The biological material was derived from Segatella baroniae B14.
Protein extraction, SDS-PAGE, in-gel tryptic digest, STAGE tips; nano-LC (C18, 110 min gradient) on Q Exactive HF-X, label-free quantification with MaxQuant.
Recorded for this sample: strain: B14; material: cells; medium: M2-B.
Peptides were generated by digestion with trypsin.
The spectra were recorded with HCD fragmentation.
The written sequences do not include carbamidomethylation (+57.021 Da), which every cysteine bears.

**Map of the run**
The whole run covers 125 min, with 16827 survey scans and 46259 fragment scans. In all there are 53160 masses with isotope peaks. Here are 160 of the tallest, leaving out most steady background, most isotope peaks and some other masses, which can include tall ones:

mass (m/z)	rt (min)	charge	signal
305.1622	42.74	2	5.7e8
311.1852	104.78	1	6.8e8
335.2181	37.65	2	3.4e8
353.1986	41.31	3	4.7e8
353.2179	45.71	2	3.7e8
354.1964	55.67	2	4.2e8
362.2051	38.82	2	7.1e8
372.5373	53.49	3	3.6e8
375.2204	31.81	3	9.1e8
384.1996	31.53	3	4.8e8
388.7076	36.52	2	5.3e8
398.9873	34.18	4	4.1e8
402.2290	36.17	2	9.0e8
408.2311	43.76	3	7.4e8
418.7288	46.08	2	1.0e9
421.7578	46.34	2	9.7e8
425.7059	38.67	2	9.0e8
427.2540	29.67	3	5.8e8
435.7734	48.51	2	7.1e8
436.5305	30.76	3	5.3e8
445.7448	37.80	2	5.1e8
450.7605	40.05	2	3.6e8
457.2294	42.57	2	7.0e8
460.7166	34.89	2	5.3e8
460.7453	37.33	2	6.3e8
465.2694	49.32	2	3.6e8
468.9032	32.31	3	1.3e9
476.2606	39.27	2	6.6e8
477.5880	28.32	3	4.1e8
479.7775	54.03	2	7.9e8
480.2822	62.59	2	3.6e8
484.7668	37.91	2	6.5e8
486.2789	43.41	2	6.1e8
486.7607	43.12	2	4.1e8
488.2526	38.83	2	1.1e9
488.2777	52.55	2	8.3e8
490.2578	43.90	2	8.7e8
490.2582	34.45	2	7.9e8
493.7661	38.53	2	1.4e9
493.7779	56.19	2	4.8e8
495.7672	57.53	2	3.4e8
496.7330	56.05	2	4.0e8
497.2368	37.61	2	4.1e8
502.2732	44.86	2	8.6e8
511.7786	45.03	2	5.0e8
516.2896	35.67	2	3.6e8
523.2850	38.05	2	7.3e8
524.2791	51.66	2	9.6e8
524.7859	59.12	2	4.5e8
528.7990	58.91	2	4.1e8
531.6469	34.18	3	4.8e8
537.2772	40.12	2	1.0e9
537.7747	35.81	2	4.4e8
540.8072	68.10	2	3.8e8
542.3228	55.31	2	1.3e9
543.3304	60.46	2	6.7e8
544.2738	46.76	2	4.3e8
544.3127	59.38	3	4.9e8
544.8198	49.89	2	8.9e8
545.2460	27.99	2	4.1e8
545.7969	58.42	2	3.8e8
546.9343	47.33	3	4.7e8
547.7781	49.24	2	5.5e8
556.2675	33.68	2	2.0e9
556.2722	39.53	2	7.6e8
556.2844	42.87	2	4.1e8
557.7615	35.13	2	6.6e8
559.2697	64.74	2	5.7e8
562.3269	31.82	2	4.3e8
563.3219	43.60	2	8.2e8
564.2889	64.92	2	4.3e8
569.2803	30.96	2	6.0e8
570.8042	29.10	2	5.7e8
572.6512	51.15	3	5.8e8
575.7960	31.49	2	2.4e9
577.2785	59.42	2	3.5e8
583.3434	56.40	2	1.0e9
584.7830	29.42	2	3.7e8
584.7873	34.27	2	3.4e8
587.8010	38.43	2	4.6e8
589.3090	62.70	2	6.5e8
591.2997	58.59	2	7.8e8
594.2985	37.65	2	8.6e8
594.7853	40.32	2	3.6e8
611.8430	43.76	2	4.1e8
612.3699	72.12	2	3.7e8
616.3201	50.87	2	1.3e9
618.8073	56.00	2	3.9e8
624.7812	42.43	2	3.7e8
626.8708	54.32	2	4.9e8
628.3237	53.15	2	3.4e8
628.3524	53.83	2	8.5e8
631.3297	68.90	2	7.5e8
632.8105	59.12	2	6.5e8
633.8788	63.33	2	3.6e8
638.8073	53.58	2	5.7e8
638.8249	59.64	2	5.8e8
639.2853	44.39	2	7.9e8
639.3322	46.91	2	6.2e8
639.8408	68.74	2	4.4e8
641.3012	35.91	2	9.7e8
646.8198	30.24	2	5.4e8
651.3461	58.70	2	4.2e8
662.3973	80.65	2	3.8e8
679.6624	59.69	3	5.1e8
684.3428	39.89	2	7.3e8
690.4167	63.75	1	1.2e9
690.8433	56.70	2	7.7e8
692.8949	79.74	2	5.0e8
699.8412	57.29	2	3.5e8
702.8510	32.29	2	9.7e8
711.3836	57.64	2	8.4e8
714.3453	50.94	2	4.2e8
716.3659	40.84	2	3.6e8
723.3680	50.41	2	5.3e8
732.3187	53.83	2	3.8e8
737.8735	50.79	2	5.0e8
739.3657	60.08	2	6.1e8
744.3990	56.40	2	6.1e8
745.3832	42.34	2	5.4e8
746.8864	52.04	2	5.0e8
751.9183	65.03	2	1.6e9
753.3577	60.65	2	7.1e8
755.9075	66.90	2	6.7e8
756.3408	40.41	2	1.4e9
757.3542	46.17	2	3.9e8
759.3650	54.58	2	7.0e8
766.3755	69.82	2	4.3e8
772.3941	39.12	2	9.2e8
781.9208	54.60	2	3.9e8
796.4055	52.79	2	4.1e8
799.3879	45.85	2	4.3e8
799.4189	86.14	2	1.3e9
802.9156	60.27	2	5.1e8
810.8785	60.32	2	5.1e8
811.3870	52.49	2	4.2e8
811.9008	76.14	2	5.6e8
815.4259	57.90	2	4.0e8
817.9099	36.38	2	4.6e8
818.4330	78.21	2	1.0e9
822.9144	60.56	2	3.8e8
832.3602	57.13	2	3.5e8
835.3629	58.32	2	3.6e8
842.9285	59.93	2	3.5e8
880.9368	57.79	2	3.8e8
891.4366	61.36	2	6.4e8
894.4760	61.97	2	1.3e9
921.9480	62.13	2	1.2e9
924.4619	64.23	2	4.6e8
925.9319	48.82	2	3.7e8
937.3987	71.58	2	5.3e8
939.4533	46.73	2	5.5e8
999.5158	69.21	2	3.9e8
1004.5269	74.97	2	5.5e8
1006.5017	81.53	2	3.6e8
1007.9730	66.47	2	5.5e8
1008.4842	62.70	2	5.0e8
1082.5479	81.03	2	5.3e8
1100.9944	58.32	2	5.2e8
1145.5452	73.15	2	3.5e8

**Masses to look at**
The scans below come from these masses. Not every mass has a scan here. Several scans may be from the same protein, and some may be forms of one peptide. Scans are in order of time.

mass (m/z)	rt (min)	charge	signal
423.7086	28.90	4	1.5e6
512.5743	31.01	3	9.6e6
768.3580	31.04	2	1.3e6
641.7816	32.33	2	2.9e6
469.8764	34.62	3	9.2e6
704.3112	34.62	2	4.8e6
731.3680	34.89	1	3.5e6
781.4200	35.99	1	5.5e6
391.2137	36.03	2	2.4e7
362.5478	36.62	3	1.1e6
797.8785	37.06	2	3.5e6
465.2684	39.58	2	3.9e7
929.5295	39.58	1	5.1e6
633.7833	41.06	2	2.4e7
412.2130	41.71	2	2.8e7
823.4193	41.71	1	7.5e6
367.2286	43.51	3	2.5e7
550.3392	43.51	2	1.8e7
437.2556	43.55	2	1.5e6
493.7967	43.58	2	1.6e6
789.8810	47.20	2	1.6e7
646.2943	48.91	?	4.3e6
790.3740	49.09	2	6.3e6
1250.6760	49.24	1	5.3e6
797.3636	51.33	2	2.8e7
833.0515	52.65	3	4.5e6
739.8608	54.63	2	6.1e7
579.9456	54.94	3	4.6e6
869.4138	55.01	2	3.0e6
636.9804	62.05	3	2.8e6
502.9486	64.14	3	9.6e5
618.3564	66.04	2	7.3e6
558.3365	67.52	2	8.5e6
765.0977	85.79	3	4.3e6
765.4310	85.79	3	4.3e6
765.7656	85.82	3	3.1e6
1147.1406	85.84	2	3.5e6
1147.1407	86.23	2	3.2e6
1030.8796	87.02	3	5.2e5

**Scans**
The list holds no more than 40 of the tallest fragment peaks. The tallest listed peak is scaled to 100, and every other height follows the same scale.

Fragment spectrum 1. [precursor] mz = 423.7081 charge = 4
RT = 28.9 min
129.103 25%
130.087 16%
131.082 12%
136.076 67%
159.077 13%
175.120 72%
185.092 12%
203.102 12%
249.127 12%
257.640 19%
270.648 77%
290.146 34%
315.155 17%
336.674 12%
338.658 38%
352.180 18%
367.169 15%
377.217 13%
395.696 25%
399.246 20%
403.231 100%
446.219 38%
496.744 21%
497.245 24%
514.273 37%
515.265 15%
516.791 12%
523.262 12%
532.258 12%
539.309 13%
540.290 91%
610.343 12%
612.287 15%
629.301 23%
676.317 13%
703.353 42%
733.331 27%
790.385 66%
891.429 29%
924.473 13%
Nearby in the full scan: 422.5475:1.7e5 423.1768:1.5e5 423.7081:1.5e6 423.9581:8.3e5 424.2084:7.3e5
Best hit: RKNDDATTSYHIDR
Confidence in the match: firm
Assignments: immonium Y 136.076 | y1 175.120 | TT-H2O internal 185.092 | TT internal 203.102 | b4-NH3++ 249.127 | b4++ 257.640 | y4++ 270.648 | y2 290.146 | b5++ 315.155 | y5++ 352.180 | y6++ 395.696 | b3 399.246 | y3 403.231 | y7++ 446.219 | y8++ 496.744 | b4-NH3 497.245 | b4 514.273 | y4-NH3 523.262 | y9++ 532.258 | y4 540.290 | b5 629.301 | y5 703.353 | y6 790.385 | y7 891.429

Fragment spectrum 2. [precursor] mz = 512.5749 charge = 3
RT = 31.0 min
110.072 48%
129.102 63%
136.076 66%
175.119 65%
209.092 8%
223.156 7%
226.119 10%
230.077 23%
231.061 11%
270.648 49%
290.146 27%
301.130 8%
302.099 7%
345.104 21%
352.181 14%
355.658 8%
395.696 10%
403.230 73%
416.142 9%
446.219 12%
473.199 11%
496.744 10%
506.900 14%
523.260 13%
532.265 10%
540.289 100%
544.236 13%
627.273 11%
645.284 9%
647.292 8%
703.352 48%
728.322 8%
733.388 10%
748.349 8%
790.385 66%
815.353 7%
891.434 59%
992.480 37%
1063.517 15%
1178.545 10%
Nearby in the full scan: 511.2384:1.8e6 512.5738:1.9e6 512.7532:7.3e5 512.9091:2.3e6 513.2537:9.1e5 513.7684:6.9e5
Against scan 1, the neutral mass is about 156.10 Da lighter. Shared peaks include scan 1's y5, y5++, y6, y6++, y7, y7++, y8++ and y9++. Moved by the same mass: that scan's b5 to 473.199 (b4 here).
Best hit: KNDDATTSYHIDR
Confidence in the match: firm
Assignments: immonium H 110.072 | immonium Y 136.076 | y1 175.119 | b2-NH3 226.119 | ND internal 230.077 | DD internal 231.061 | y4++ 270.648 | y2 290.146 | YH internal 301.130 | DDA internal 302.099 | NDD internal 345.104 | y5++ 352.181 | y6++ 395.696 | y3 403.230 | NDDA internal 416.142 | y7++ 446.219 | b4 473.199 | y8++ 496.744 | p-NH3+++ 506.900 | y4-NH3 523.260 | y9++ 532.265 | y4 540.289 | b5 544.236 | b6-H2O 627.273 | b6 645.284 | y11++ 647.292 | y5 703.352 | b7-H2O 728.322 | y6 790.385 | b8-H2O 815.353 | y7 891.434 | y8 992.480 | y9 1063.517 | y10 1178.545

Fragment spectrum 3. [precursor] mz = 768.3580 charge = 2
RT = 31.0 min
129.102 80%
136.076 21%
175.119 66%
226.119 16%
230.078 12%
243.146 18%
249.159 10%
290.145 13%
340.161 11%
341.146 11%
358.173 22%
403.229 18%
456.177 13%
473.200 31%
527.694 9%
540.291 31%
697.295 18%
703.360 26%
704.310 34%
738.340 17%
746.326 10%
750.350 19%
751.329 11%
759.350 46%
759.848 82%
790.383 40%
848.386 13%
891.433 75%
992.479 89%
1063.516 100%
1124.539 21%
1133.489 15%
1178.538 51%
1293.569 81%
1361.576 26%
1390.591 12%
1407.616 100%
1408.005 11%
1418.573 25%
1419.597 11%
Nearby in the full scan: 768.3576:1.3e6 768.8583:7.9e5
Same neutral mass as scan 2, in a different charge state and at about the same time. Recurring here: scan 2's y3, y4, y5, y6, y7, y8, y9 and y10.
Best hit: KNDDATTSYHIDR
Confidence in the match: firm
Assignments: immonium Y 136.076 | y1 175.119 | b2-NH3 226.119 | ND internal 230.078 | b2 243.146 | y2 290.145 | b3-H2O 340.161 | b3-NH3 341.146 | b3 358.173 | y3 403.229 | b4-NH3 456.177 | b4 473.200 | y4 540.291 | y5 703.360 | y12++ 704.310 | b7 746.326 | p-H2O++ 759.350 | p-NH3++ 759.848 | y6 790.383 | y7 891.433 | y8 992.479 | y9 1063.516 | b10 1133.489 | y10 1178.538 | y11 1293.569 | b12 1361.576 | y12-NH3 1390.591 | y12 1407.616

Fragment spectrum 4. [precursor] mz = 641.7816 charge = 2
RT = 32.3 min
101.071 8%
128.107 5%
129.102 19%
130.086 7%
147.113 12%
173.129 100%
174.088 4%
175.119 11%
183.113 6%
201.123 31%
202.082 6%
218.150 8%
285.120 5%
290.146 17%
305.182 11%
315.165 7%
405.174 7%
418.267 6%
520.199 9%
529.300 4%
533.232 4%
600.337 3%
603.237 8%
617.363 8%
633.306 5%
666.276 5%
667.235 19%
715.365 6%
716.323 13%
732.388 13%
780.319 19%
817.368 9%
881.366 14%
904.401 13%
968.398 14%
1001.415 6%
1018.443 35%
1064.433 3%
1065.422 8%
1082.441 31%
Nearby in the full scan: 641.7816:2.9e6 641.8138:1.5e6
Best hit: TVNSTLM[Oxidation]DDDR
Confidence in the match: firm
Assignments: a2 173.129 | NS-CO internal 174.088 | y1 175.119 | b2-H2O 183.113 | b2 201.123 | NS internal 202.082 | y2 290.146 | b3 315.165 | y3 405.174 | y4 520.199 | y5-CH4SO 603.237 | y5 667.235 | y6-CH4SO 716.323 | y6 780.319 | y7-CH4SO 817.368 | y7 881.366 | y8-CH4SO 904.401 | y8 968.398 | y9-CH4SO 1018.443 | y9-H2O 1064.433 | y9-NH3 1065.422 | y9 1082.441

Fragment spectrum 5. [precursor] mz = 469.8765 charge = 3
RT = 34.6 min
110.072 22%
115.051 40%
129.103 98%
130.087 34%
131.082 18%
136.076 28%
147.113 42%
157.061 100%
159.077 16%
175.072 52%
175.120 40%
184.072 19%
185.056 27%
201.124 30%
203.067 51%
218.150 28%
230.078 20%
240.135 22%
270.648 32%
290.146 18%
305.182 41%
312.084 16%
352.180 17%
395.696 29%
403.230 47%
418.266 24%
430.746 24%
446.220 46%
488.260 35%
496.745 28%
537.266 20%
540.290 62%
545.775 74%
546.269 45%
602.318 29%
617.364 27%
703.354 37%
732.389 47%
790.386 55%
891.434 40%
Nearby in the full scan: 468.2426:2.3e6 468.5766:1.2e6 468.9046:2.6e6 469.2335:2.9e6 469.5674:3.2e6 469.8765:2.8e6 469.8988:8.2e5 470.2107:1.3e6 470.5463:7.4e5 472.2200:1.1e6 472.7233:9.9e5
Against scan 3, the neutral mass is about 128.09 Da lighter. The peaks in common include scan 3's y1, y2, y3, y4, y5, y6 and y7. Shifted by that mass: scan 3's b3 to 230.078 (b2 here).
Best hit: NDDATTSYHIDR
Confidence in the match: firm
Assignments: immonium H 110.072 | immonium Y 136.076 | y1 175.120 | b2 230.078 | y4++ 270.648 | y2 290.146 | y5++ 352.180 | y6++ 395.696 | y3 403.230 | y7++ 446.220 | y8++ 496.745 | y4 540.290 | y5 703.354 | y6 790.386 | y7 891.434
Apparently also in the isolation window: SDLNDKDAQLSAK/3 at m/z 468.90, with y1 147.113 | b2 203.067 | y2 218.150 | y3 305.182 | y4 418.266 | y6 617.364 | y7 732.389

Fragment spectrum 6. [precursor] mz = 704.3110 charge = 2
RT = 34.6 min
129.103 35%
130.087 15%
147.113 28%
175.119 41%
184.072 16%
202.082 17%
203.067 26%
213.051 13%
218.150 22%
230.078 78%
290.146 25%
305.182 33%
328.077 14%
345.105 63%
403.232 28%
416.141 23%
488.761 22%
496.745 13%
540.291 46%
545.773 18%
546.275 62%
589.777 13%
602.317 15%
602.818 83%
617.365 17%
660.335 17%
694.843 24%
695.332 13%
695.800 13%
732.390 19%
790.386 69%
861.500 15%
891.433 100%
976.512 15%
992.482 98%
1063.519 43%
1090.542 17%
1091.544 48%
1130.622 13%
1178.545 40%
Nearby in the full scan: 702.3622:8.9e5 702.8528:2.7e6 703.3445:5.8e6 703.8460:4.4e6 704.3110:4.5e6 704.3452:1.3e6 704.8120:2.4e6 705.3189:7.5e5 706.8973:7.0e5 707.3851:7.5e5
Same neutral mass as scan 5, at another charge and at about the same time. The peaks in common include that scan's b2, y1, y2, y3, y4, y6, y7 and y8++.
Best hit: NDDATTSYHIDR
Confidence in the match: firm
Assignments: y1 175.119 | a2 202.082 | b2-NH3 213.051 | b2 230.078 | y2 290.146 | b3-NH3 328.077 | b3 345.105 | y3 403.232 | b4 416.141 | y8++ 496.745 | y4 540.291 | y10++ 589.777 | p-NH3++ 695.800 | y6 790.386 | y7 891.433 | y8 992.482 | y9 1063.519 | y10 1178.545

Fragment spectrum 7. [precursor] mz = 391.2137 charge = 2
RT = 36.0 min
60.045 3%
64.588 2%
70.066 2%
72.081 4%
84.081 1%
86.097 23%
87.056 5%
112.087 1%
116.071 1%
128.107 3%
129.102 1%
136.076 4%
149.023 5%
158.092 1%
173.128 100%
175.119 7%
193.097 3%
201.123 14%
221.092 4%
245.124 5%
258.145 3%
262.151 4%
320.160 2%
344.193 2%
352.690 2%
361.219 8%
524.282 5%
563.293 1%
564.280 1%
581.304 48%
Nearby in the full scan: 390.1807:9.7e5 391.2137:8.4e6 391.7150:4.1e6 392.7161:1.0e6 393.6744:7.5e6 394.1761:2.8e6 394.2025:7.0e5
Best hit: SLGYVSR
Confidence in the match: firm
Assignments: a1 60.045 | immonium V 72.081 | immonium L/I 86.097 | immonium R-NH3 112.087 | immonium Y 136.076 | y1-NH3 158.092 | a2 173.128 | y1 175.119 | GY-CO internal 193.097 | b2 201.123 | GY internal 221.092 | y2-NH3 245.124 | b3 258.145 | y2 262.151 | GYV internal 320.160 | y3-NH3 344.193 | y3 361.219 | y4 524.282 | y5-H2O 563.293 | y5-NH3 564.280 | y5 581.304

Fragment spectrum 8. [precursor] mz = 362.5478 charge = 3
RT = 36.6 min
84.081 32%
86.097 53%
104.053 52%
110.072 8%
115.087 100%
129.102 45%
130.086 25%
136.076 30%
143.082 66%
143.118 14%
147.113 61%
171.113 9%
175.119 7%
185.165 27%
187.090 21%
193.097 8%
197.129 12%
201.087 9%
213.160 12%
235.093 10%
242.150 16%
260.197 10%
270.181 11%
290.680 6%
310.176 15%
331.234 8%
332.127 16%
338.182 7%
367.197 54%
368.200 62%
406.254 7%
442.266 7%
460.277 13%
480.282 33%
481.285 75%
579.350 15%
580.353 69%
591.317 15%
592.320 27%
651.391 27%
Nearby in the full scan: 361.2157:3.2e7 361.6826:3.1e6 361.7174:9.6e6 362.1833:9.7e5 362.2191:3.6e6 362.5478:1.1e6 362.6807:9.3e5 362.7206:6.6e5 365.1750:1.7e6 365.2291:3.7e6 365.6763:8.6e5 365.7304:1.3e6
Best hit: LREELNALK
Confidence in the match: speculative
Alternatives: LAEVEAVAKR - speculative
More than one peptide fits the precursor and some of the fragments.
Assignments for the first candidate: immonium K-NH3 84.081 | immonium L/I 86.097 | y1-H2O 129.102 | y1-NH3 130.086 | y1 147.113 | y2 260.197 | y3 331.234
Apparently also in the isolation window: AAVIGYK/2 at m/z 361.22, with b2 143.082 | b3 242.150 | y2 310.176 | y3 367.197 | y4 480.282 | y5 579.350

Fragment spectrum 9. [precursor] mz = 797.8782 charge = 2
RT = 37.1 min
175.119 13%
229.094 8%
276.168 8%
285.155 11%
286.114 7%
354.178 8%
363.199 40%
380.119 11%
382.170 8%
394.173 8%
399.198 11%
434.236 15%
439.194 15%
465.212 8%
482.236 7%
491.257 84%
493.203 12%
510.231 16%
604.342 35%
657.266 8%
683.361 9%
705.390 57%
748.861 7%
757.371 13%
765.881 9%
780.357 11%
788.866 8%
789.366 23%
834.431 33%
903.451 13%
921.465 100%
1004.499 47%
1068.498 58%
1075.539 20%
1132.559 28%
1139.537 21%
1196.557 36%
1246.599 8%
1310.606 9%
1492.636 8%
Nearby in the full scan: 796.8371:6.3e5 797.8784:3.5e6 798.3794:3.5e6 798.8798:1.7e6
Best hit: LGNNGAM[Oxidation]SETLGASTR
Confidence in the match: firm
Assignments: y1 175.119 | NN internal 229.094 | y2 276.168 | b3 285.155 | GNN internal 286.114 | y3 363.199 | b4-NH3 382.170 | b4 399.198 | y4 434.236 | b5-NH3 439.194 | y5 491.257 | b6-NH3 510.231 | y6 604.342 | b7-NH3 657.266 | y7 705.390 | p-CH4SO++ 765.881 | p-H2O++ 788.866 | p-NH3++ 789.366 | y8 834.431 | y9-H2O 903.451 | y9 921.465 | y10-CH4SO 1004.499 | y10 1068.498 | y11-CH4SO 1075.539 | y12-CH4SO 1132.559 | y11 1139.537 | y12 1196.557 | y13-CH4SO 1246.599 | y13 1310.606

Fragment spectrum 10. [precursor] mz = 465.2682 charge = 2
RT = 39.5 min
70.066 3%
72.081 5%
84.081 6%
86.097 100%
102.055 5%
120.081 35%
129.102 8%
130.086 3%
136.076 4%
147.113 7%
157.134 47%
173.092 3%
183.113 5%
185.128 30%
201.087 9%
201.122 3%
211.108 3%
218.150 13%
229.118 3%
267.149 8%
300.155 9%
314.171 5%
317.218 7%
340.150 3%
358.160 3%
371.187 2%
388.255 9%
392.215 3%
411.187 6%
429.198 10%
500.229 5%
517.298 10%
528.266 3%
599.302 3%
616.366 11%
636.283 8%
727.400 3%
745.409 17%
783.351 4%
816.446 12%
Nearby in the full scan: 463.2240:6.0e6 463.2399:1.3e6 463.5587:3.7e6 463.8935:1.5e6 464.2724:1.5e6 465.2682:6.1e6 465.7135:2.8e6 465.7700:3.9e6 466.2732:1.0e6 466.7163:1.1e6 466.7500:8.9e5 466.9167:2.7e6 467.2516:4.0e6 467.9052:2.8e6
Best hit: LAEVEAVAK
Confidence in the match: firm
Assignments: immonium V 72.081 | immonium K-NH3 84.081 | immonium L/I 86.097 | immonium E 102.055 | y1-H2O 129.102 | y1-NH3 130.086 | y1 147.113 | a2 157.134 | AE-CO internal 173.092 | b2 185.128 | AE internal 201.087 | y2-NH3 201.122 | EV-H2O internal 211.108 | y2 218.150 | EV internal 229.118 | AEV internal 300.155 | b3 314.171 | y3 317.218 | EVE-H2O internal 340.150 | EVE internal 358.160 | y4 388.255 | AEVE internal 429.198 | y5 517.298 | y6 616.366 | y7-H2O 727.400 | y7 745.409 | y8 816.446

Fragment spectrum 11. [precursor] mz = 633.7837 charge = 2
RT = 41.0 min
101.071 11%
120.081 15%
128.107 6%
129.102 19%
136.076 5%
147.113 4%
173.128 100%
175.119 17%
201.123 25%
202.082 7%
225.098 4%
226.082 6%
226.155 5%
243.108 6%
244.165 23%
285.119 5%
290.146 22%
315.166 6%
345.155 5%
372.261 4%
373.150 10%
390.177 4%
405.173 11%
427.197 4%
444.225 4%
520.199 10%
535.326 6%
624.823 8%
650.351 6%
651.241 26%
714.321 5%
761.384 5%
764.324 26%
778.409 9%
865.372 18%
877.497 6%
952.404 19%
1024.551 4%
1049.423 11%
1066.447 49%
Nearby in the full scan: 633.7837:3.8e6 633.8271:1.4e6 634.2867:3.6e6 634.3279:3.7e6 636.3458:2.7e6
Against scan 4, this peptide measures about 16.00 Da lighter. The peaks in common include scan 4's b2, b3, y1, y2, y3 and y4. Moved by the same mass: scan 4's y5 to 651.241, y6 to 764.324, y7 to 865.372, y8 to 952.404, y9 to 1066.447.
Best hit: TVNSTLMDDDR
Confidence in the match: firm
Assignments: a2 173.128 | y1 175.119 | b2 201.123 | NS internal 202.082 | y2 290.146 | b3 315.166 | y3 405.173 | y4 520.199 | y5 651.241 | y6 764.324 | y7 865.372 | y8 952.404 | y9-NH3 1049.423 | y9 1066.447

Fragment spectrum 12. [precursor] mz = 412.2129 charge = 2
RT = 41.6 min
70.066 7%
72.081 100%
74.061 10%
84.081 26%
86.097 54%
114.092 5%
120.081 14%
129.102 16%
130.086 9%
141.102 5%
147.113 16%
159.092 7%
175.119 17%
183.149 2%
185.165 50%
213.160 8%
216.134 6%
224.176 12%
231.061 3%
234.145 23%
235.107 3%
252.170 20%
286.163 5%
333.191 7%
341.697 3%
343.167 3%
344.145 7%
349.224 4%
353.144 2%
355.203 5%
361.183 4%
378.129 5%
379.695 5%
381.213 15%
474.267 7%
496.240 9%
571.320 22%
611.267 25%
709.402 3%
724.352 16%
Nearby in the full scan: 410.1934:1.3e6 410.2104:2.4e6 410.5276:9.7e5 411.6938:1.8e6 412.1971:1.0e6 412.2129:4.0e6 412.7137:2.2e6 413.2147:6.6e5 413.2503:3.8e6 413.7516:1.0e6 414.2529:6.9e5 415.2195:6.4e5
Best hit: VLDDFSK
Confidence in the match: firm
Assignments: immonium V 72.081 | immonium K-NH3 84.081 | immonium L/I 86.097 | immonium F 120.081 | y1-H2O 129.102 | y1-NH3 130.086 | y1 147.113 | a2 185.165 | b2 213.160 | y2-H2O 216.134 | DD internal 231.061 | y2 234.145 | FS internal 235.107 | LDD internal 344.145 | DDF internal 378.129 | y3 381.213 | y4 496.240 | y5 611.267 | y6 724.352

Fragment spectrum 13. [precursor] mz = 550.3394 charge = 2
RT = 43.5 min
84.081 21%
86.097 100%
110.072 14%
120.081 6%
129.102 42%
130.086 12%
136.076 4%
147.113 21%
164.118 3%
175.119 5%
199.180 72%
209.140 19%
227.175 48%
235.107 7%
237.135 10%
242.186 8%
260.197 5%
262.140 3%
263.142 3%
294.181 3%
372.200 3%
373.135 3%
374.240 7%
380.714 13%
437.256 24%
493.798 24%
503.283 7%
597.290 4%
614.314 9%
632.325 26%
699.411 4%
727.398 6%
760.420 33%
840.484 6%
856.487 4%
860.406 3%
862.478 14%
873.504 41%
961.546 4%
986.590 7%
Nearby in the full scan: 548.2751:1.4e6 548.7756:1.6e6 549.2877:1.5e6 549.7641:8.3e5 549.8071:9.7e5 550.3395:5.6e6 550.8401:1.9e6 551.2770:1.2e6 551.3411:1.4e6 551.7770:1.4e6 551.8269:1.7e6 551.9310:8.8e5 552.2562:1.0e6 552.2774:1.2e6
Best hit: ILLKEENLK
Confidence in the match: firm
Assignments: immonium K-NH3 84.081 | immonium L/I 86.097 | y1-H2O 129.102 | y1-NH3 130.086 | y1 147.113 | a2 199.180 | b2 227.175 | y2-H2O 242.186 | y2 260.197 | y6-NH3++ 372.200 | EEN internal 373.135 | y3 374.240 | y6++ 380.714 | y7++ 437.256 | y8++ 493.798 | y4 503.283 | y5-H2O 614.314 | y5 632.325 | y6 760.420 | b7 840.484 | y7 873.504 | y8 986.590

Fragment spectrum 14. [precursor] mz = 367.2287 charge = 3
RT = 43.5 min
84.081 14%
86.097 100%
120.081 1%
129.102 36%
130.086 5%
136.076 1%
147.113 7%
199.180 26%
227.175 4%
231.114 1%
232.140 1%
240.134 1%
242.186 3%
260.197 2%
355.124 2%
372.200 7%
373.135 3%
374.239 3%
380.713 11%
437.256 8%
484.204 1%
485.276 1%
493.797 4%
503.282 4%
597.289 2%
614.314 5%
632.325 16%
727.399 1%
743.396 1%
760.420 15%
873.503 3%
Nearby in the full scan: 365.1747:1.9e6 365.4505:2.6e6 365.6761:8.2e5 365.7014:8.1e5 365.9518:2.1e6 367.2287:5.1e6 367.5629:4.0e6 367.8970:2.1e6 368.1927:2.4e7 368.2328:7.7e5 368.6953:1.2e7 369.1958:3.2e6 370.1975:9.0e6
The same neutral mass as scan 13, at another charge and at about the same time. Recurring here: that scan's y3, y4, y5, y6, y6++, y7, y7++ and y8++.
Best hit: ILLKEENLK
Confidence in the match: firm
Assignments: immonium K-NH3 84.081 | immonium L/I 86.097 | y1-H2O 129.102 | y1-NH3 130.086 | y1 147.113 | a2 199.180 | b2 227.175 | y2-H2O 242.186 | y2 260.197 | EEN-H2O internal 355.124 | y6-NH3++ 372.200 | EEN internal 373.135 | y3 374.239 | y6++ 380.713 | y7++ 437.256 | y4-H2O 485.276 | y8++ 493.797 | y4 503.282 | y5-H2O 614.314 | y5 632.325 | y6-NH3 743.396 | y6 760.420 | y7 873.503

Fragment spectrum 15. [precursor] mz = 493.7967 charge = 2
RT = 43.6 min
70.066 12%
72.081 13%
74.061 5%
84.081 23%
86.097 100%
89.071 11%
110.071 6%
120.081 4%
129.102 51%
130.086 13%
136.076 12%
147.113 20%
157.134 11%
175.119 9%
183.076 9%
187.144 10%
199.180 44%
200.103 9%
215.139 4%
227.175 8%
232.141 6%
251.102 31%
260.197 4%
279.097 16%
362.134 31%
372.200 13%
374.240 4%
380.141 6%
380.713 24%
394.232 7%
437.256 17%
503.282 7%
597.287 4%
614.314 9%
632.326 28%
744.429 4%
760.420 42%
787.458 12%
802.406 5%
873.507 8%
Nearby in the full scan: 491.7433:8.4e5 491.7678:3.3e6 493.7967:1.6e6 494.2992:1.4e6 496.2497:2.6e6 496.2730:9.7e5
Against scan 13, this peptide measures about 113.09 Da lighter. Shared peaks include scan 13's y2, y3, y4, y5, y6, y6++, y7 and y7++.
Best hit: LLKEENLK
Confidence in the match: firm
Assignments: immonium K-NH3 84.081 | immonium L/I 86.097 | y1-H2O 129.102 | y1-NH3 130.086 | y1 147.113 | a2 199.180 | b2 227.175 | y2 260.197 | y6-NH3++ 372.200 | y3 374.240 | y6++ 380.713 | y7++ 437.256 | y4 503.282 | y5-H2O 614.314 | y5 632.326 | y6 760.420 | y7 873.507

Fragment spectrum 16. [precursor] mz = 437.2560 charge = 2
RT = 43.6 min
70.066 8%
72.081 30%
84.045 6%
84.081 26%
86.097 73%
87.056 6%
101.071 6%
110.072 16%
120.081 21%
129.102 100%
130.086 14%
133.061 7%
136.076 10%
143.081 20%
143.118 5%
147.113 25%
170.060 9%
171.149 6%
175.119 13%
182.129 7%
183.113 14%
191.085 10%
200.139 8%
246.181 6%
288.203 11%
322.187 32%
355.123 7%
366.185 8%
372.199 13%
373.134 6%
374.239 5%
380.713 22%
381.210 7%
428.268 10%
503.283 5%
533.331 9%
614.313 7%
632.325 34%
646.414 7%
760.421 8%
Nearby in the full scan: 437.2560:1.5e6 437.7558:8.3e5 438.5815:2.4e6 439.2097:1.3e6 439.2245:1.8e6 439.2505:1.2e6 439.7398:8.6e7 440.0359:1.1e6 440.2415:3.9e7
Relative to scan 15, this peptide measures about 113.08 Da lighter. Shared peaks include scan 15's y1, y3, y4, y5, y6 and y6++.
Best hit: LKEENLK
Confidence in the match: firm
Assignments: immonium E-H2O 84.045 | immonium K-NH3 84.081 | immonium L/I 86.097 | immonium N 87.056 | y1-H2O 129.102 | y1-NH3 130.086 | y1 147.113 | EEN-H2O internal 355.123 | y6-NH3++ 372.199 | EEN internal 373.134 | y3 374.239 | y6++ 380.713 | y4 503.283 | b5 614.313 | y5 632.325 | y6 760.421

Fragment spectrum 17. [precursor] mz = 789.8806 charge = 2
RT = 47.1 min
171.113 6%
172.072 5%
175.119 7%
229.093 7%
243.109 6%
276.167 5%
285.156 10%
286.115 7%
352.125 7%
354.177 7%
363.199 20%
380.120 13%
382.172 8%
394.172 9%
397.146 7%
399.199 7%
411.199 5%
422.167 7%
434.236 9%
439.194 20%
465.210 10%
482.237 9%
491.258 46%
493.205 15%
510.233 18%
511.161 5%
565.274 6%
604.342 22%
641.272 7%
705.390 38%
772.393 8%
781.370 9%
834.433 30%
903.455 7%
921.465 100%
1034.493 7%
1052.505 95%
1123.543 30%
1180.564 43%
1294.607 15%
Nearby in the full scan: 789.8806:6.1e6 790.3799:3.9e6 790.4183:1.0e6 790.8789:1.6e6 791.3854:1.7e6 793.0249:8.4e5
Compared with scan 9, the neutral mass is about 16.00 Da lighter. The peaks in common include scan 9's y2, y3, y4, y5, y6, y7, y8 and y9. Shifted by that mass: scan 9's y10 to 1052.505, y11 to 1123.543, y12 to 1180.564, y13 to 1294.607.
Best hit: LGNNGAMSETLGASTR
Confidence in the match: firm
Assignments: b2 171.113 | GN internal 172.072 | y1 175.119 | NN internal 229.093 | NGA internal 243.109 | y2 276.167 | b3 285.156 | GNN internal 286.115 | y3 363.199 | b4-NH3 382.172 | b4 399.199 | y4 434.236 | b5-NH3 439.194 | y5 491.258 | b6-NH3 510.233 | y6 604.342 | b7-NH3 641.272 | y7 705.390 | p-NH3++ 781.370 | y8 834.433 | y9-H2O 903.455 | y9 921.465 | y10-H2O 1034.493 | y10 1052.505 | y11 1123.543 | y12 1180.564 | y13 1294.607

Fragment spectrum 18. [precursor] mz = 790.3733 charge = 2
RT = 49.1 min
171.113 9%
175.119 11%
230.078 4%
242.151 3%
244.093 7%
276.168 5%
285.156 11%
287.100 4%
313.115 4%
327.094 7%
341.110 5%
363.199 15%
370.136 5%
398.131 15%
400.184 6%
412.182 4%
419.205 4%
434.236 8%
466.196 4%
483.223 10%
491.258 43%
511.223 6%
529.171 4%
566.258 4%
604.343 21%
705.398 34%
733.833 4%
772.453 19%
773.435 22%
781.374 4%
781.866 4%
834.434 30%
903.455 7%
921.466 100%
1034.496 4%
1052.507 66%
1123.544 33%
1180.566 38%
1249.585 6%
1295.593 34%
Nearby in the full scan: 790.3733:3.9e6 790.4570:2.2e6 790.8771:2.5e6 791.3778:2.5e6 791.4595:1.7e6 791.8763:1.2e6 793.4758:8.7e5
Against scan 17, this peptide measures about 0.99 Da heavier. Shared peaks include that scan's y5, y6, y7, y8, y9, y10, y11 and y12. Moved by the same mass: that scan's b4 to 400.184, y13 to 1295.593.
Best hit: LGNN[Deamidated]GAMSETLGASTR
Confidence in the match: firm
Assignments: b2 171.113 | y1 175.119 | NN[Deamidated] internal 230.078 | LGA internal 242.151 | N[Deamidated]GA internal 244.093 | y2 276.168 | b3 285.156 | GNN[Deamidated] internal 287.100 | y3 363.199 | b4 400.184 | y4 434.236 | y5 491.258 | y6 604.343 | y7 705.398 | y15++ 733.833 | p-H2O++ 781.374 | p-NH3++ 781.866 | y8 834.434 | y9-H2O 903.455 | y9 921.466 | y10-H2O 1034.496 | y10 1052.507 | y11 1123.544 | y12 1180.566 | y13 1295.593

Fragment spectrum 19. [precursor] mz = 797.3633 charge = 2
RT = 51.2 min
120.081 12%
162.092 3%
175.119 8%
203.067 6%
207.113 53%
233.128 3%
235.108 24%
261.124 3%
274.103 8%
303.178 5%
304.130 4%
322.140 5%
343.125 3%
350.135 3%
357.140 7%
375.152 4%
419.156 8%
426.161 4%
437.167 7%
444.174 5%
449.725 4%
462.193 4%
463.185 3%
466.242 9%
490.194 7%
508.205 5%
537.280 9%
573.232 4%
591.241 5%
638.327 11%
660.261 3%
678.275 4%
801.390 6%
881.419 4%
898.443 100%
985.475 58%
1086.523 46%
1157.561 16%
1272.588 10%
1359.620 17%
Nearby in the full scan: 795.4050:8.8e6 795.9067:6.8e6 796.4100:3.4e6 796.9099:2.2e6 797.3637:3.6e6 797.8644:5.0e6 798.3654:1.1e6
Best hit: SFSDATSPYTAYQR
Confidence in the match: firm
Assignments: immonium F 120.081 | y1 175.119 | SD internal 203.067 | a2 207.113 | PY-CO internal 233.128 | b2 235.108 | PY internal 261.124 | SDA internal 274.103 | y2 303.178 | b3-H2O 304.130 | b3 322.140 | FSD internal 350.135 | SDAT internal 375.152 | b4-H2O 419.156 | b4 437.167 | y7++ 449.725 | y3 466.242 | b5-H2O 490.194 | b5 508.205 | y4 537.280 | b6-H2O 591.241 | y5 638.327 | b7-H2O 678.275 | y6 801.390 | y7-NH3 881.419 | y7 898.443 | y8 985.475 | y9 1086.523 | y10 1157.561 | y11 1272.588 | y12 1359.620

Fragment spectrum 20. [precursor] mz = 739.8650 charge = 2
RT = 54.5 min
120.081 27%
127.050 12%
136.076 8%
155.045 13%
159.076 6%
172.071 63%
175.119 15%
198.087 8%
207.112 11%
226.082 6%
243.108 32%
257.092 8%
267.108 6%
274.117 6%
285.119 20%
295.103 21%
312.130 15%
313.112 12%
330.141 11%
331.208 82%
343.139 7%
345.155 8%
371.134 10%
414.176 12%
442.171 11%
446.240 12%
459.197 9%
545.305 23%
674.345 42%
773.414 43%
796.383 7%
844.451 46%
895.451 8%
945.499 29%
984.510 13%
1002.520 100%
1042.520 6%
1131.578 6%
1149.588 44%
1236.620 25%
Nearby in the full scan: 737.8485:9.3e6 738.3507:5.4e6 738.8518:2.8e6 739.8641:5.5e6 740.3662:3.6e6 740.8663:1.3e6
Best hit: GNASFGTAVEVDGVR
Confidence in the match: firm
Assignments: immonium F 120.081 | b2-NH3 155.045 | AS internal 159.076 | b2 172.071 | y1 175.119 | b3-NH3 226.082 | b3 243.108 | b4-H2O 312.130 | b4-NH3 313.112 | b4 330.141 | y3 331.208 | y4 446.240 | b5-H2O 459.197 | y5 545.305 | y6 674.345 | y7 773.414 | y8 844.451 | y9 945.499 | y10-H2O 984.510 | y10 1002.520 | y11-H2O 1131.578 | y11 1149.588 | y12 1236.620

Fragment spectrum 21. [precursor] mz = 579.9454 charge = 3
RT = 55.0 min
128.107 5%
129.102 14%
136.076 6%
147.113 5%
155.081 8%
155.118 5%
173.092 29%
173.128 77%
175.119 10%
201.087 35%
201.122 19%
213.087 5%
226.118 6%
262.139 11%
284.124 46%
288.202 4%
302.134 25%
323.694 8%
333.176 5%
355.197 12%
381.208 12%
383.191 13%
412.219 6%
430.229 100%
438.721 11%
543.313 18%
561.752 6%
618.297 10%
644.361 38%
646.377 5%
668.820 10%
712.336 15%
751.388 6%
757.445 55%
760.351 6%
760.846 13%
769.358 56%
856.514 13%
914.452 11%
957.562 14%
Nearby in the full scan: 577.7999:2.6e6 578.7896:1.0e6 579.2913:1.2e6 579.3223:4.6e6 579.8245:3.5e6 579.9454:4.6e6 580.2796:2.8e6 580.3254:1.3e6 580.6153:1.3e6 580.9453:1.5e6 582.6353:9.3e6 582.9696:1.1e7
Best hit: TVNSTLMDDDRMALR
Confidence in the match: firm
Assignments: a2 173.128 | y1 175.119 | b2 201.122 | y2 288.202 | y5++ 323.694 | y6++ 381.208 | y7++ 438.721 | y9++ 561.752 | y10++ 618.297 | y5 646.377 | y11++ 668.820 | y12++ 712.336 | y13-H2O++ 760.351 | y13-NH3++ 760.846 | y13++ 769.358
Apparently also in the isolation window: AETVLTLPADK/2 at m/z 579.32, with y1 147.113 | b2 201.087 | y2 262.139 | b3 302.134 | y3 333.176 | y4 430.229 | y5 543.313 | y6 644.361 | y7 757.445 | y8 856.514 | y9 957.562

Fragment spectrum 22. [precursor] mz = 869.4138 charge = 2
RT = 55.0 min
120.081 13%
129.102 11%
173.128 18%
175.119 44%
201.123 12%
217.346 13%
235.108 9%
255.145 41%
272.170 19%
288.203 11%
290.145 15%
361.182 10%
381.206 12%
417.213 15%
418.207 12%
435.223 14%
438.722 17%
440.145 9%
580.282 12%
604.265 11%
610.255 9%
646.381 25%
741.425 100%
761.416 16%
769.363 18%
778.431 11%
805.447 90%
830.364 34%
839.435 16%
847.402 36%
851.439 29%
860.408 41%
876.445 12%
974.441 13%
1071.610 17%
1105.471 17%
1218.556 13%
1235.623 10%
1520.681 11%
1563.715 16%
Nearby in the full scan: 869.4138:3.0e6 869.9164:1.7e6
Same neutral mass as scan 21, at another charge and at about the same time. Recurring here: scan 21's b2, y1, y2, y5, y7++ and y13++.
Best hit: TVNSTLMDDDRMALR
Confidence in the match: good
Assignments: a2 173.128 | y1 175.119 | b2 201.123 | y2 288.203 | y7++ 438.722 | y5 646.381 | y6 761.416 | y13++ 769.363 | p-H2O++ 860.408 | y7 876.445 | y8-NH3 974.441 | y9-NH3 1105.471 | y10-NH3 1218.556 | y13-NH3 1520.681 | b14 1563.715

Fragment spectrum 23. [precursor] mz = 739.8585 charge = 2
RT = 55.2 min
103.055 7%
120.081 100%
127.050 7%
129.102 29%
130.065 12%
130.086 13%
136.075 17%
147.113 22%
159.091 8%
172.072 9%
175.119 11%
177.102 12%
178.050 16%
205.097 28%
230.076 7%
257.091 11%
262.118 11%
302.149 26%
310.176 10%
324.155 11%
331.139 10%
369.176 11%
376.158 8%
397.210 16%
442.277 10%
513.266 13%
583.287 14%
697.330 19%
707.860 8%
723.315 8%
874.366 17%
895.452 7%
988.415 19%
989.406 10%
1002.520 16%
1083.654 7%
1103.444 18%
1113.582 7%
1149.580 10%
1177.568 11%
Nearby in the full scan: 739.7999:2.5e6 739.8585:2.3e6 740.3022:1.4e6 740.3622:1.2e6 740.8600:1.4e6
Same precursor as scan 20. The peaks in common include that scan's b2, y1, y10 and y11.
Best hit: GNASFGTAVEVDGVR
Confidence in the match: good
Assignments: immonium F 120.081 | b2 172.072 | y1 175.119 | y10 1002.520 | y11 1149.580

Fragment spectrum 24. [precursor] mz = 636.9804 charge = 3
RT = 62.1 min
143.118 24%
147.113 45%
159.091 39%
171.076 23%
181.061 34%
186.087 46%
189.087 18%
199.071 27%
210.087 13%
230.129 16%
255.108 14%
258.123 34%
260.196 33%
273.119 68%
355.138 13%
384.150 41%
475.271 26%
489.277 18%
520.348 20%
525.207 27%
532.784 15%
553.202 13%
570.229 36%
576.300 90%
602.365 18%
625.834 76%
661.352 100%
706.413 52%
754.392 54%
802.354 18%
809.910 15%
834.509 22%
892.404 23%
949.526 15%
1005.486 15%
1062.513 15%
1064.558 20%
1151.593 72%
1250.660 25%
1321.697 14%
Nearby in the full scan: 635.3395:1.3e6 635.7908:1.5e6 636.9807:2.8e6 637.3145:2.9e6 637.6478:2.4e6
Best hit: ESGQWAVSDDKGEFLIK
Confidence in the match: firm
Assignments: y1 147.113 | immonium W 159.091 | GQ internal 186.087 | a2 189.087 | b2-H2O 199.071 | WA-CO internal 230.129 | SGQ-H2O internal 255.108 | WA internal 258.123 | y2 260.196 | SGQ internal 273.119 | b4-H2O 384.150 | y8++ 475.271 | y4 520.348 | y9++ 532.784 | b5-H2O 570.229 | y10++ 576.300 | y11++ 625.834 | y12++ 661.352 | y6 706.413 | y13++ 754.392 | y14-NH3++ 809.910 | y7 834.509 | y8 949.526 | y9 1064.558 | y10 1151.593 | y11 1250.660 | y12 1321.697

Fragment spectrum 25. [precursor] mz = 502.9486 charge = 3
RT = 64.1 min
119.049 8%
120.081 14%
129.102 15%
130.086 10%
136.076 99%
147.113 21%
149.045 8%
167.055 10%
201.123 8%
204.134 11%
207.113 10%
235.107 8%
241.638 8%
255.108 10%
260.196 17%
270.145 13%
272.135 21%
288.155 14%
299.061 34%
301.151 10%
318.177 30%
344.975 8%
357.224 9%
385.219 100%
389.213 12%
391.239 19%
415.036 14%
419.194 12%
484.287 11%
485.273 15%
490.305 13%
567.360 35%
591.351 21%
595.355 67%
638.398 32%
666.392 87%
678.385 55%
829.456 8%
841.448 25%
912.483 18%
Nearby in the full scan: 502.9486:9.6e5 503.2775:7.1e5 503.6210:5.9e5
Best hit: DRLPIAYSTVMIK
Confidence in the match: firm
Assignments: y1-H2O 129.102 | y1-NH3 130.086 | immonium Y 136.076 | y1 147.113 | TV internal 201.123 | AY-CO internal 207.113 | AY internal 235.107 | b4++ 241.638 | b2-NH3 255.108 | y2 260.196 | STV-H2O internal 270.145 | b2 272.135 | STV internal 288.155 | a3 357.224 | b3 385.219 | y3 391.239 | STVM internal 419.194 | y4 490.305 | a5 567.360 | y5 591.351 | b5 595.355 | a6 638.398 | b6 666.392 | y6 678.385 | b7 829.456 | y7 841.448 | y8 912.483

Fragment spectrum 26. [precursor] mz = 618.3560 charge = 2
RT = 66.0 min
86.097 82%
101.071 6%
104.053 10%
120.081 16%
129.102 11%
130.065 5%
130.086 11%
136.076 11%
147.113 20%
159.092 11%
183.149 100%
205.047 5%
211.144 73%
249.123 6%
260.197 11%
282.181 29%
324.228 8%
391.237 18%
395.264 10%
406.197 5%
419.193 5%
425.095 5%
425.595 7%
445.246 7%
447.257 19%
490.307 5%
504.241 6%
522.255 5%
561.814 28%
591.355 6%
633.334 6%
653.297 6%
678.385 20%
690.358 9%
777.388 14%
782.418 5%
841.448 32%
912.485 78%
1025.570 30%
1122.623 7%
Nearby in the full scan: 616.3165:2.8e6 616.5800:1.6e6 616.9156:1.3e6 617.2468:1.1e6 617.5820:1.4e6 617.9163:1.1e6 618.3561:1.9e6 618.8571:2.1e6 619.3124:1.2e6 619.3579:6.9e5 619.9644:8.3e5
Against scan 25, the neutral mass is about 271.13 Da lighter. Recurring here: scan 25's y1, y2, y3, y4, y5, y6, y7 and y8. Moved by the same mass: scan 25's b5 to 324.228 (b3 here), b6 to 395.264 (b4 here).
Best hit: LPIAYSTVMIK
Confidence in the match: firm
Assignments: immonium L/I 86.097 | immonium M 104.053 | y1-H2O 129.102 | y1-NH3 130.086 | immonium Y 136.076 | y1 147.113 | a2 183.149 | b2 211.144 | y2 260.197 | PIA internal 282.181 | b3 324.228 | y3 391.237 | b4 395.264 | STVM internal 419.193 | PIAY internal 445.246 | y4 490.307 | y10++ 561.814 | y5 591.355 | y6 678.385 | y7 841.448 | y8 912.485 | y9 1025.570 | y10 1122.623

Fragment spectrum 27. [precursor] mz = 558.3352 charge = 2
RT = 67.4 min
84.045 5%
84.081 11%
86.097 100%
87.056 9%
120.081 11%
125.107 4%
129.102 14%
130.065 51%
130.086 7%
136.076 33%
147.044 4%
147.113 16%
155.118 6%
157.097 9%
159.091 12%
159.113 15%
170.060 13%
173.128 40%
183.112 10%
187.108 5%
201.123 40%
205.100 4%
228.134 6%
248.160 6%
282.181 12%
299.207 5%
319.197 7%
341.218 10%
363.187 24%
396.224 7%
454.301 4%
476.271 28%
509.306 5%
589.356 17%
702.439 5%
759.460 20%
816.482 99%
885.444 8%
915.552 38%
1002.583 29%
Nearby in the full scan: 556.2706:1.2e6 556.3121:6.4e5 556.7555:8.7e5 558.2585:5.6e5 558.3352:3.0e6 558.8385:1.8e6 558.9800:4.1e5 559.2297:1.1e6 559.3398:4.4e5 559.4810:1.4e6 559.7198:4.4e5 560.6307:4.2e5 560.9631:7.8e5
Best hit: LSVGGLILSEK
Confidence in the match: firm
Assignments: immonium E-H2O 84.045 | immonium K-NH3 84.081 | immonium L/I 86.097 | y1-H2O 129.102 | y1-NH3 130.086 | y1 147.113 | VG internal 157.097 | SV-CO internal 159.113 | a2 173.128 | b2-H2O 183.112 | SV internal 187.108 | b2 201.123 | GGL internal 228.134 | b3-H2O 282.181 | GGLI internal 341.218 | y3 363.187 | b5-H2O 396.224 | y4 476.271 | b6-H2O 509.306 | y5 589.356 | y6 702.439 | y7 759.460 | y8 816.482 | y9 915.552 | y10 1002.583

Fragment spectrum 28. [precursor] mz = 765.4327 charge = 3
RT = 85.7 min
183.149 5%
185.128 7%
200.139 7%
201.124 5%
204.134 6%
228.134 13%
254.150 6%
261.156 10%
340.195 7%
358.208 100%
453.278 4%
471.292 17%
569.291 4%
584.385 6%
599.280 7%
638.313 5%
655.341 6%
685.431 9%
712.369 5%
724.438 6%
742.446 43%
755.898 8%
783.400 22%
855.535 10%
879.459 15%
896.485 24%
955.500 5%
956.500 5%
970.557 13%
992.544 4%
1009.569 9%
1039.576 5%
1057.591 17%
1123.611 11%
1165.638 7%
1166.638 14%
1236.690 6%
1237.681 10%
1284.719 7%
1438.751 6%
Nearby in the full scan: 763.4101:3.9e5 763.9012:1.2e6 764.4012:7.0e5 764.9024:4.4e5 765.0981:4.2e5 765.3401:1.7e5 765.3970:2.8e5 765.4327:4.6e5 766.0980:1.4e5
Best hit: LALDNQQIINLSDIGTLLPGGK as its M+1 isotope
Confidence in the match: firm
Assignments: b2 185.128 | IN-CO internal 200.139 | LS internal 201.124 | y2 204.134 | IN internal 228.134 | y3 261.156 | y4-H2O 340.195 | y4 358.208 | y5 471.292 | b6-NH3 638.313 | b6 655.341 | y7 685.431 | y8-H2O 724.438 | y8 742.446 | b7 783.400 | y9 855.535 | b8-NH3 879.459 | b8 896.485 | y10 970.557 | b9-NH3 992.544 | b9 1009.569 | y11-H2O 1039.576 | y11 1057.591 | b10 1123.611 | b11 1236.690 | y13 1284.719 | b13 1438.751

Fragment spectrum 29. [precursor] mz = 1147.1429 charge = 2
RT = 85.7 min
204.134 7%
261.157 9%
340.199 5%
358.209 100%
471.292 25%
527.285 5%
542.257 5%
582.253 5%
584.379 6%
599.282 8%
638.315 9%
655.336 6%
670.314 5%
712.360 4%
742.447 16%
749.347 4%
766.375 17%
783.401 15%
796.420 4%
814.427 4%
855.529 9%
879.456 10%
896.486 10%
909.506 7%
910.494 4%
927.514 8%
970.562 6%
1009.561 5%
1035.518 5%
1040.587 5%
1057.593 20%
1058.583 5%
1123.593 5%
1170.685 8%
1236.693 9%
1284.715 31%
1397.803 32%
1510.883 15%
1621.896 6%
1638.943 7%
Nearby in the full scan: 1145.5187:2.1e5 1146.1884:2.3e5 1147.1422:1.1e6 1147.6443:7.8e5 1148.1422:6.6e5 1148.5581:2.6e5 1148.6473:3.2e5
Best hit: LALDNQQIINLSDIGTLLPGGK
Confidence in the match: firm
Assignments: y2 204.134 | y3 261.157 | y4-H2O 340.199 | y4 358.209 | y5 471.292 | b5 527.285 | y6 584.379 | b6-NH3 638.315 | b6 655.336 | y8 742.447 | b7-NH3 766.375 | b7 783.401 | y9 855.529 | b8-NH3 879.456 | b8 896.486 | y10 970.562 | b9 1009.561 | y11 1057.593 | y12 1170.685 | b11 1236.693 | y13 1284.715 | y14 1397.803 | y15 1510.883 | y16 1638.943

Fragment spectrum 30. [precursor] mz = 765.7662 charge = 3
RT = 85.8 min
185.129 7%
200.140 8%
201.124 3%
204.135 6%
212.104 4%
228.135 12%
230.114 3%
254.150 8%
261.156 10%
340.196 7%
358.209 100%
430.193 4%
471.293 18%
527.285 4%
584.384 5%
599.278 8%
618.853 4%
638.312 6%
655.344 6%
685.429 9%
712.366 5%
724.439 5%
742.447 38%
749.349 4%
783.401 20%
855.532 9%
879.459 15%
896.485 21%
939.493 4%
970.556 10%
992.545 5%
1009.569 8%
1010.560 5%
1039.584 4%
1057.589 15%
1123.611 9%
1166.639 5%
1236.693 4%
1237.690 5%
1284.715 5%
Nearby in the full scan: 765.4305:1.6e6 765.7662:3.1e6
Best hit: LALDNQQIINLSDIGTLLPGGK as its M+2 isotope
Confidence in the match: firm
Assignments: b2 185.129 | IN-CO internal 200.140 | LS internal 201.124 | y2 204.135 | PGG internal 212.104 | IN internal 228.135 | y3 261.156 | y4-H2O 340.196 | y4 358.209 | NLSD internal 430.193 | y5 471.293 | b5 527.285 | b6-NH3 638.312 | b6 655.344 | y7 685.429 | y8-H2O 724.439 | y8 742.447 | b7 783.401 | y9 855.532 | b8-NH3 879.459 | b8 896.485 | y10 970.556 | b9-NH3 992.545 | b9 1009.569 | y11-H2O 1039.584 | y11 1057.589 | b10 1123.611 | b11 1236.693 | b11 iso1 1237.690 | y13 1284.715

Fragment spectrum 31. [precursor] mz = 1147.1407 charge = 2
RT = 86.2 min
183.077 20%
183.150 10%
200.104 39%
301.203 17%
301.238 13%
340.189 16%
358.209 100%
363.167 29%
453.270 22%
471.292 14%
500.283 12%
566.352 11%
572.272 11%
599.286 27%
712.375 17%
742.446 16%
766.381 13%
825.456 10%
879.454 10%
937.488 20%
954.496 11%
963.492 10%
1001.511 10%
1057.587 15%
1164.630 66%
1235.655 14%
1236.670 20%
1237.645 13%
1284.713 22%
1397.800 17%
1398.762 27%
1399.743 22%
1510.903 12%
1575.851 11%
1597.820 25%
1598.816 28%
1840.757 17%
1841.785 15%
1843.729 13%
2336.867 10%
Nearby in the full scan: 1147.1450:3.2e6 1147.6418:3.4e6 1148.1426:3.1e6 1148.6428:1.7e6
The same precursor as scan 29. Shared peaks include that scan's y4, y5, y8, y11, y13 and y14.
Best hit: LALDNQQIINLSDIGTLLPGGK
Confidence in the match: good
Assignments: y4 358.209 | y5 471.292 | y8 742.446 | b8-NH3 879.454 | y11 1057.587 | y13 1284.713 | y14 1397.800

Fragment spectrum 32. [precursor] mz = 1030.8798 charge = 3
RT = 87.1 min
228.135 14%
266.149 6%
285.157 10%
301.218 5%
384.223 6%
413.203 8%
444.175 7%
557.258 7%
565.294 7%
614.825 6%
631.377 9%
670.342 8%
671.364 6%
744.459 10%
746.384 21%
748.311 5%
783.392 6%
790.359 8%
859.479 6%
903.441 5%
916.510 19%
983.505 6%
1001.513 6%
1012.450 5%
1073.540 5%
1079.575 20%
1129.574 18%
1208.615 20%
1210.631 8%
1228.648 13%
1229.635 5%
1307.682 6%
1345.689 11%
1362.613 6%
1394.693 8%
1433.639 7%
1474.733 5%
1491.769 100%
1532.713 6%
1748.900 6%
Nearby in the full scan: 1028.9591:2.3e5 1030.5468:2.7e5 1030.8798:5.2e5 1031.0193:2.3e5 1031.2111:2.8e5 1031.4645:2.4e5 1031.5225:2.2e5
Best hit: NLGVSSIESIEVITGVPSVEYGDLSNGIIK as its M+1 isotope
Confidence in the match: firm
Assignments: b2 228.135 | b3 285.157 | b4 384.223 | PSVE internal 413.203 | y6 631.377 | b7 671.364 | y7 744.459 | y14++ 746.384 | b8-NH3 783.392 | y8 859.479 | y9 916.510 | b10-NH3 983.505 | y10 1079.575 | b11 1129.574 | y11 1208.615 | b12-H2O 1210.631 | b12 1228.648 | y12 1307.682 | y14-NH3 1474.733 | y14 1491.769 | y17 1748.900

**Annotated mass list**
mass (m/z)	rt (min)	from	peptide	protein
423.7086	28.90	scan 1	RKNDDATTSYHIDR	Putative membrane protein (D8DUF7)
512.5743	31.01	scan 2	KNDDATTSYHIDR	Putative membrane protein (D8DUF7)
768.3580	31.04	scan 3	KNDDATTSYHIDR	Putative membrane protein (D8DUF7)
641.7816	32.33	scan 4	TVNSTLM[Oxidation]DDDR	Putative membrane protein (D8DUF7)
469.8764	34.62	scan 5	NDDATTSYHIDR	Putative membrane protein (D8DUF7)
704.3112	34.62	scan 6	NDDATTSYHIDR	Putative membrane protein (D8DUF7)
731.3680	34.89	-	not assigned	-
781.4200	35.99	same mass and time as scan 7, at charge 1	SLGYVSR	Putative membrane protein (D8DUF7)
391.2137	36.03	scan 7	SLGYVSR	Putative membrane protein (D8DUF7)
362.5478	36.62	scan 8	LREELNALK (only a guess)	malQ, if the peptide is right
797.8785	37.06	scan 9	LGNNGAM[Oxidation]SETLGASTR	Putative membrane protein (D8DUF7)
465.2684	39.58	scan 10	LAEVEAVAK	Putative membrane protein (D8DUF7)
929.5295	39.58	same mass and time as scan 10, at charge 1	LAEVEAVAK	Putative membrane protein (D8DUF7)
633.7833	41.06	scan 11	TVNSTLMDDDR	Putative membrane protein (D8DUF7)
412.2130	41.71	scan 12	VLDDFSK	Putative membrane protein (D8DUF7)
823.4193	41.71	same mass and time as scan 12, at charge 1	VLDDFSK	Putative membrane protein (D8DUF7)
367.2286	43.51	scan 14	ILLKEENLK	Putative membrane protein (D8DUF7)
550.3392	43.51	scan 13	ILLKEENLK	Putative membrane protein (D8DUF7)
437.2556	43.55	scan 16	LKEENLK	Putative membrane protein (D8DUF7)
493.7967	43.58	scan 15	LLKEENLK	Putative membrane protein (D8DUF7)
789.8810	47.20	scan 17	LGNNGAMSETLGASTR	Putative membrane protein (D8DUF7)
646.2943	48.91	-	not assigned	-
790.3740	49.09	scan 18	LGNN[Deamidated]GAMSETLGASTR	Putative membrane protein (D8DUF7)
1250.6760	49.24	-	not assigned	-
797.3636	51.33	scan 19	SFSDATSPYTAYQR	Putative membrane protein (D8DUF7)
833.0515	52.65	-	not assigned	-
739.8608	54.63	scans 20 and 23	GNASFGTAVEVDGVR	Putative membrane protein (D8DUF7)
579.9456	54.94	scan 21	TVNSTLMDDDRMALR	Putative membrane protein (D8DUF7)
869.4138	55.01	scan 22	TVNSTLMDDDRMALR	Putative membrane protein (D8DUF7)
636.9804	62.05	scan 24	ESGQWAVSDDKGEFLIK	Putative membrane protein (D8DUF7)
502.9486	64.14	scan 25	DRLPIAYSTVMIK	Putative membrane protein (D8DUF7)
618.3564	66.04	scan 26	LPIAYSTVMIK	Putative membrane protein (D8DUF7)
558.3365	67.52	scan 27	LSVGGLILSEK	Putative membrane protein (D8DUF7)
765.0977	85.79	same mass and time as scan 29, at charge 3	LALDNQQIINLSDIGTLLPGGK	Putative membrane protein (D8DUF7)
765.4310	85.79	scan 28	LALDNQQIINLSDIGTLLPGGK as its M+1 isotope	Putative membrane protein (D8DUF7)
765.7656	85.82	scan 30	LALDNQQIINLSDIGTLLPGGK as its M+2 isotope	Putative membrane protein (D8DUF7)
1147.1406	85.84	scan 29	LALDNQQIINLSDIGTLLPGGK	Putative membrane protein (D8DUF7)
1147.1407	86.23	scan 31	LALDNQQIINLSDIGTLLPGGK	Putative membrane protein (D8DUF7)
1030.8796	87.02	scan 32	NLGVSSIESIEVITGVPSVEYGDLSNGIIK as its M+1 isotope	Putative membrane protein (D8DUF7)

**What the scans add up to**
- Scans 1, 2, 3, 4, 5, 6, 7, 9, 10, 11, 12, 13, 14, 15, 16, 17, 18, 19, 20, 21, 22, 23, 24, 25, 26, 27, 28, 29, 30, 31 and 32: 20 peptides of Putative membrane protein (PBR_0437, D8DUF7, Segatella baroniae). These scans cover residues 5-45, 58-64, 79-147, 154-214, 261-274 and 314-320 of its 969 residues.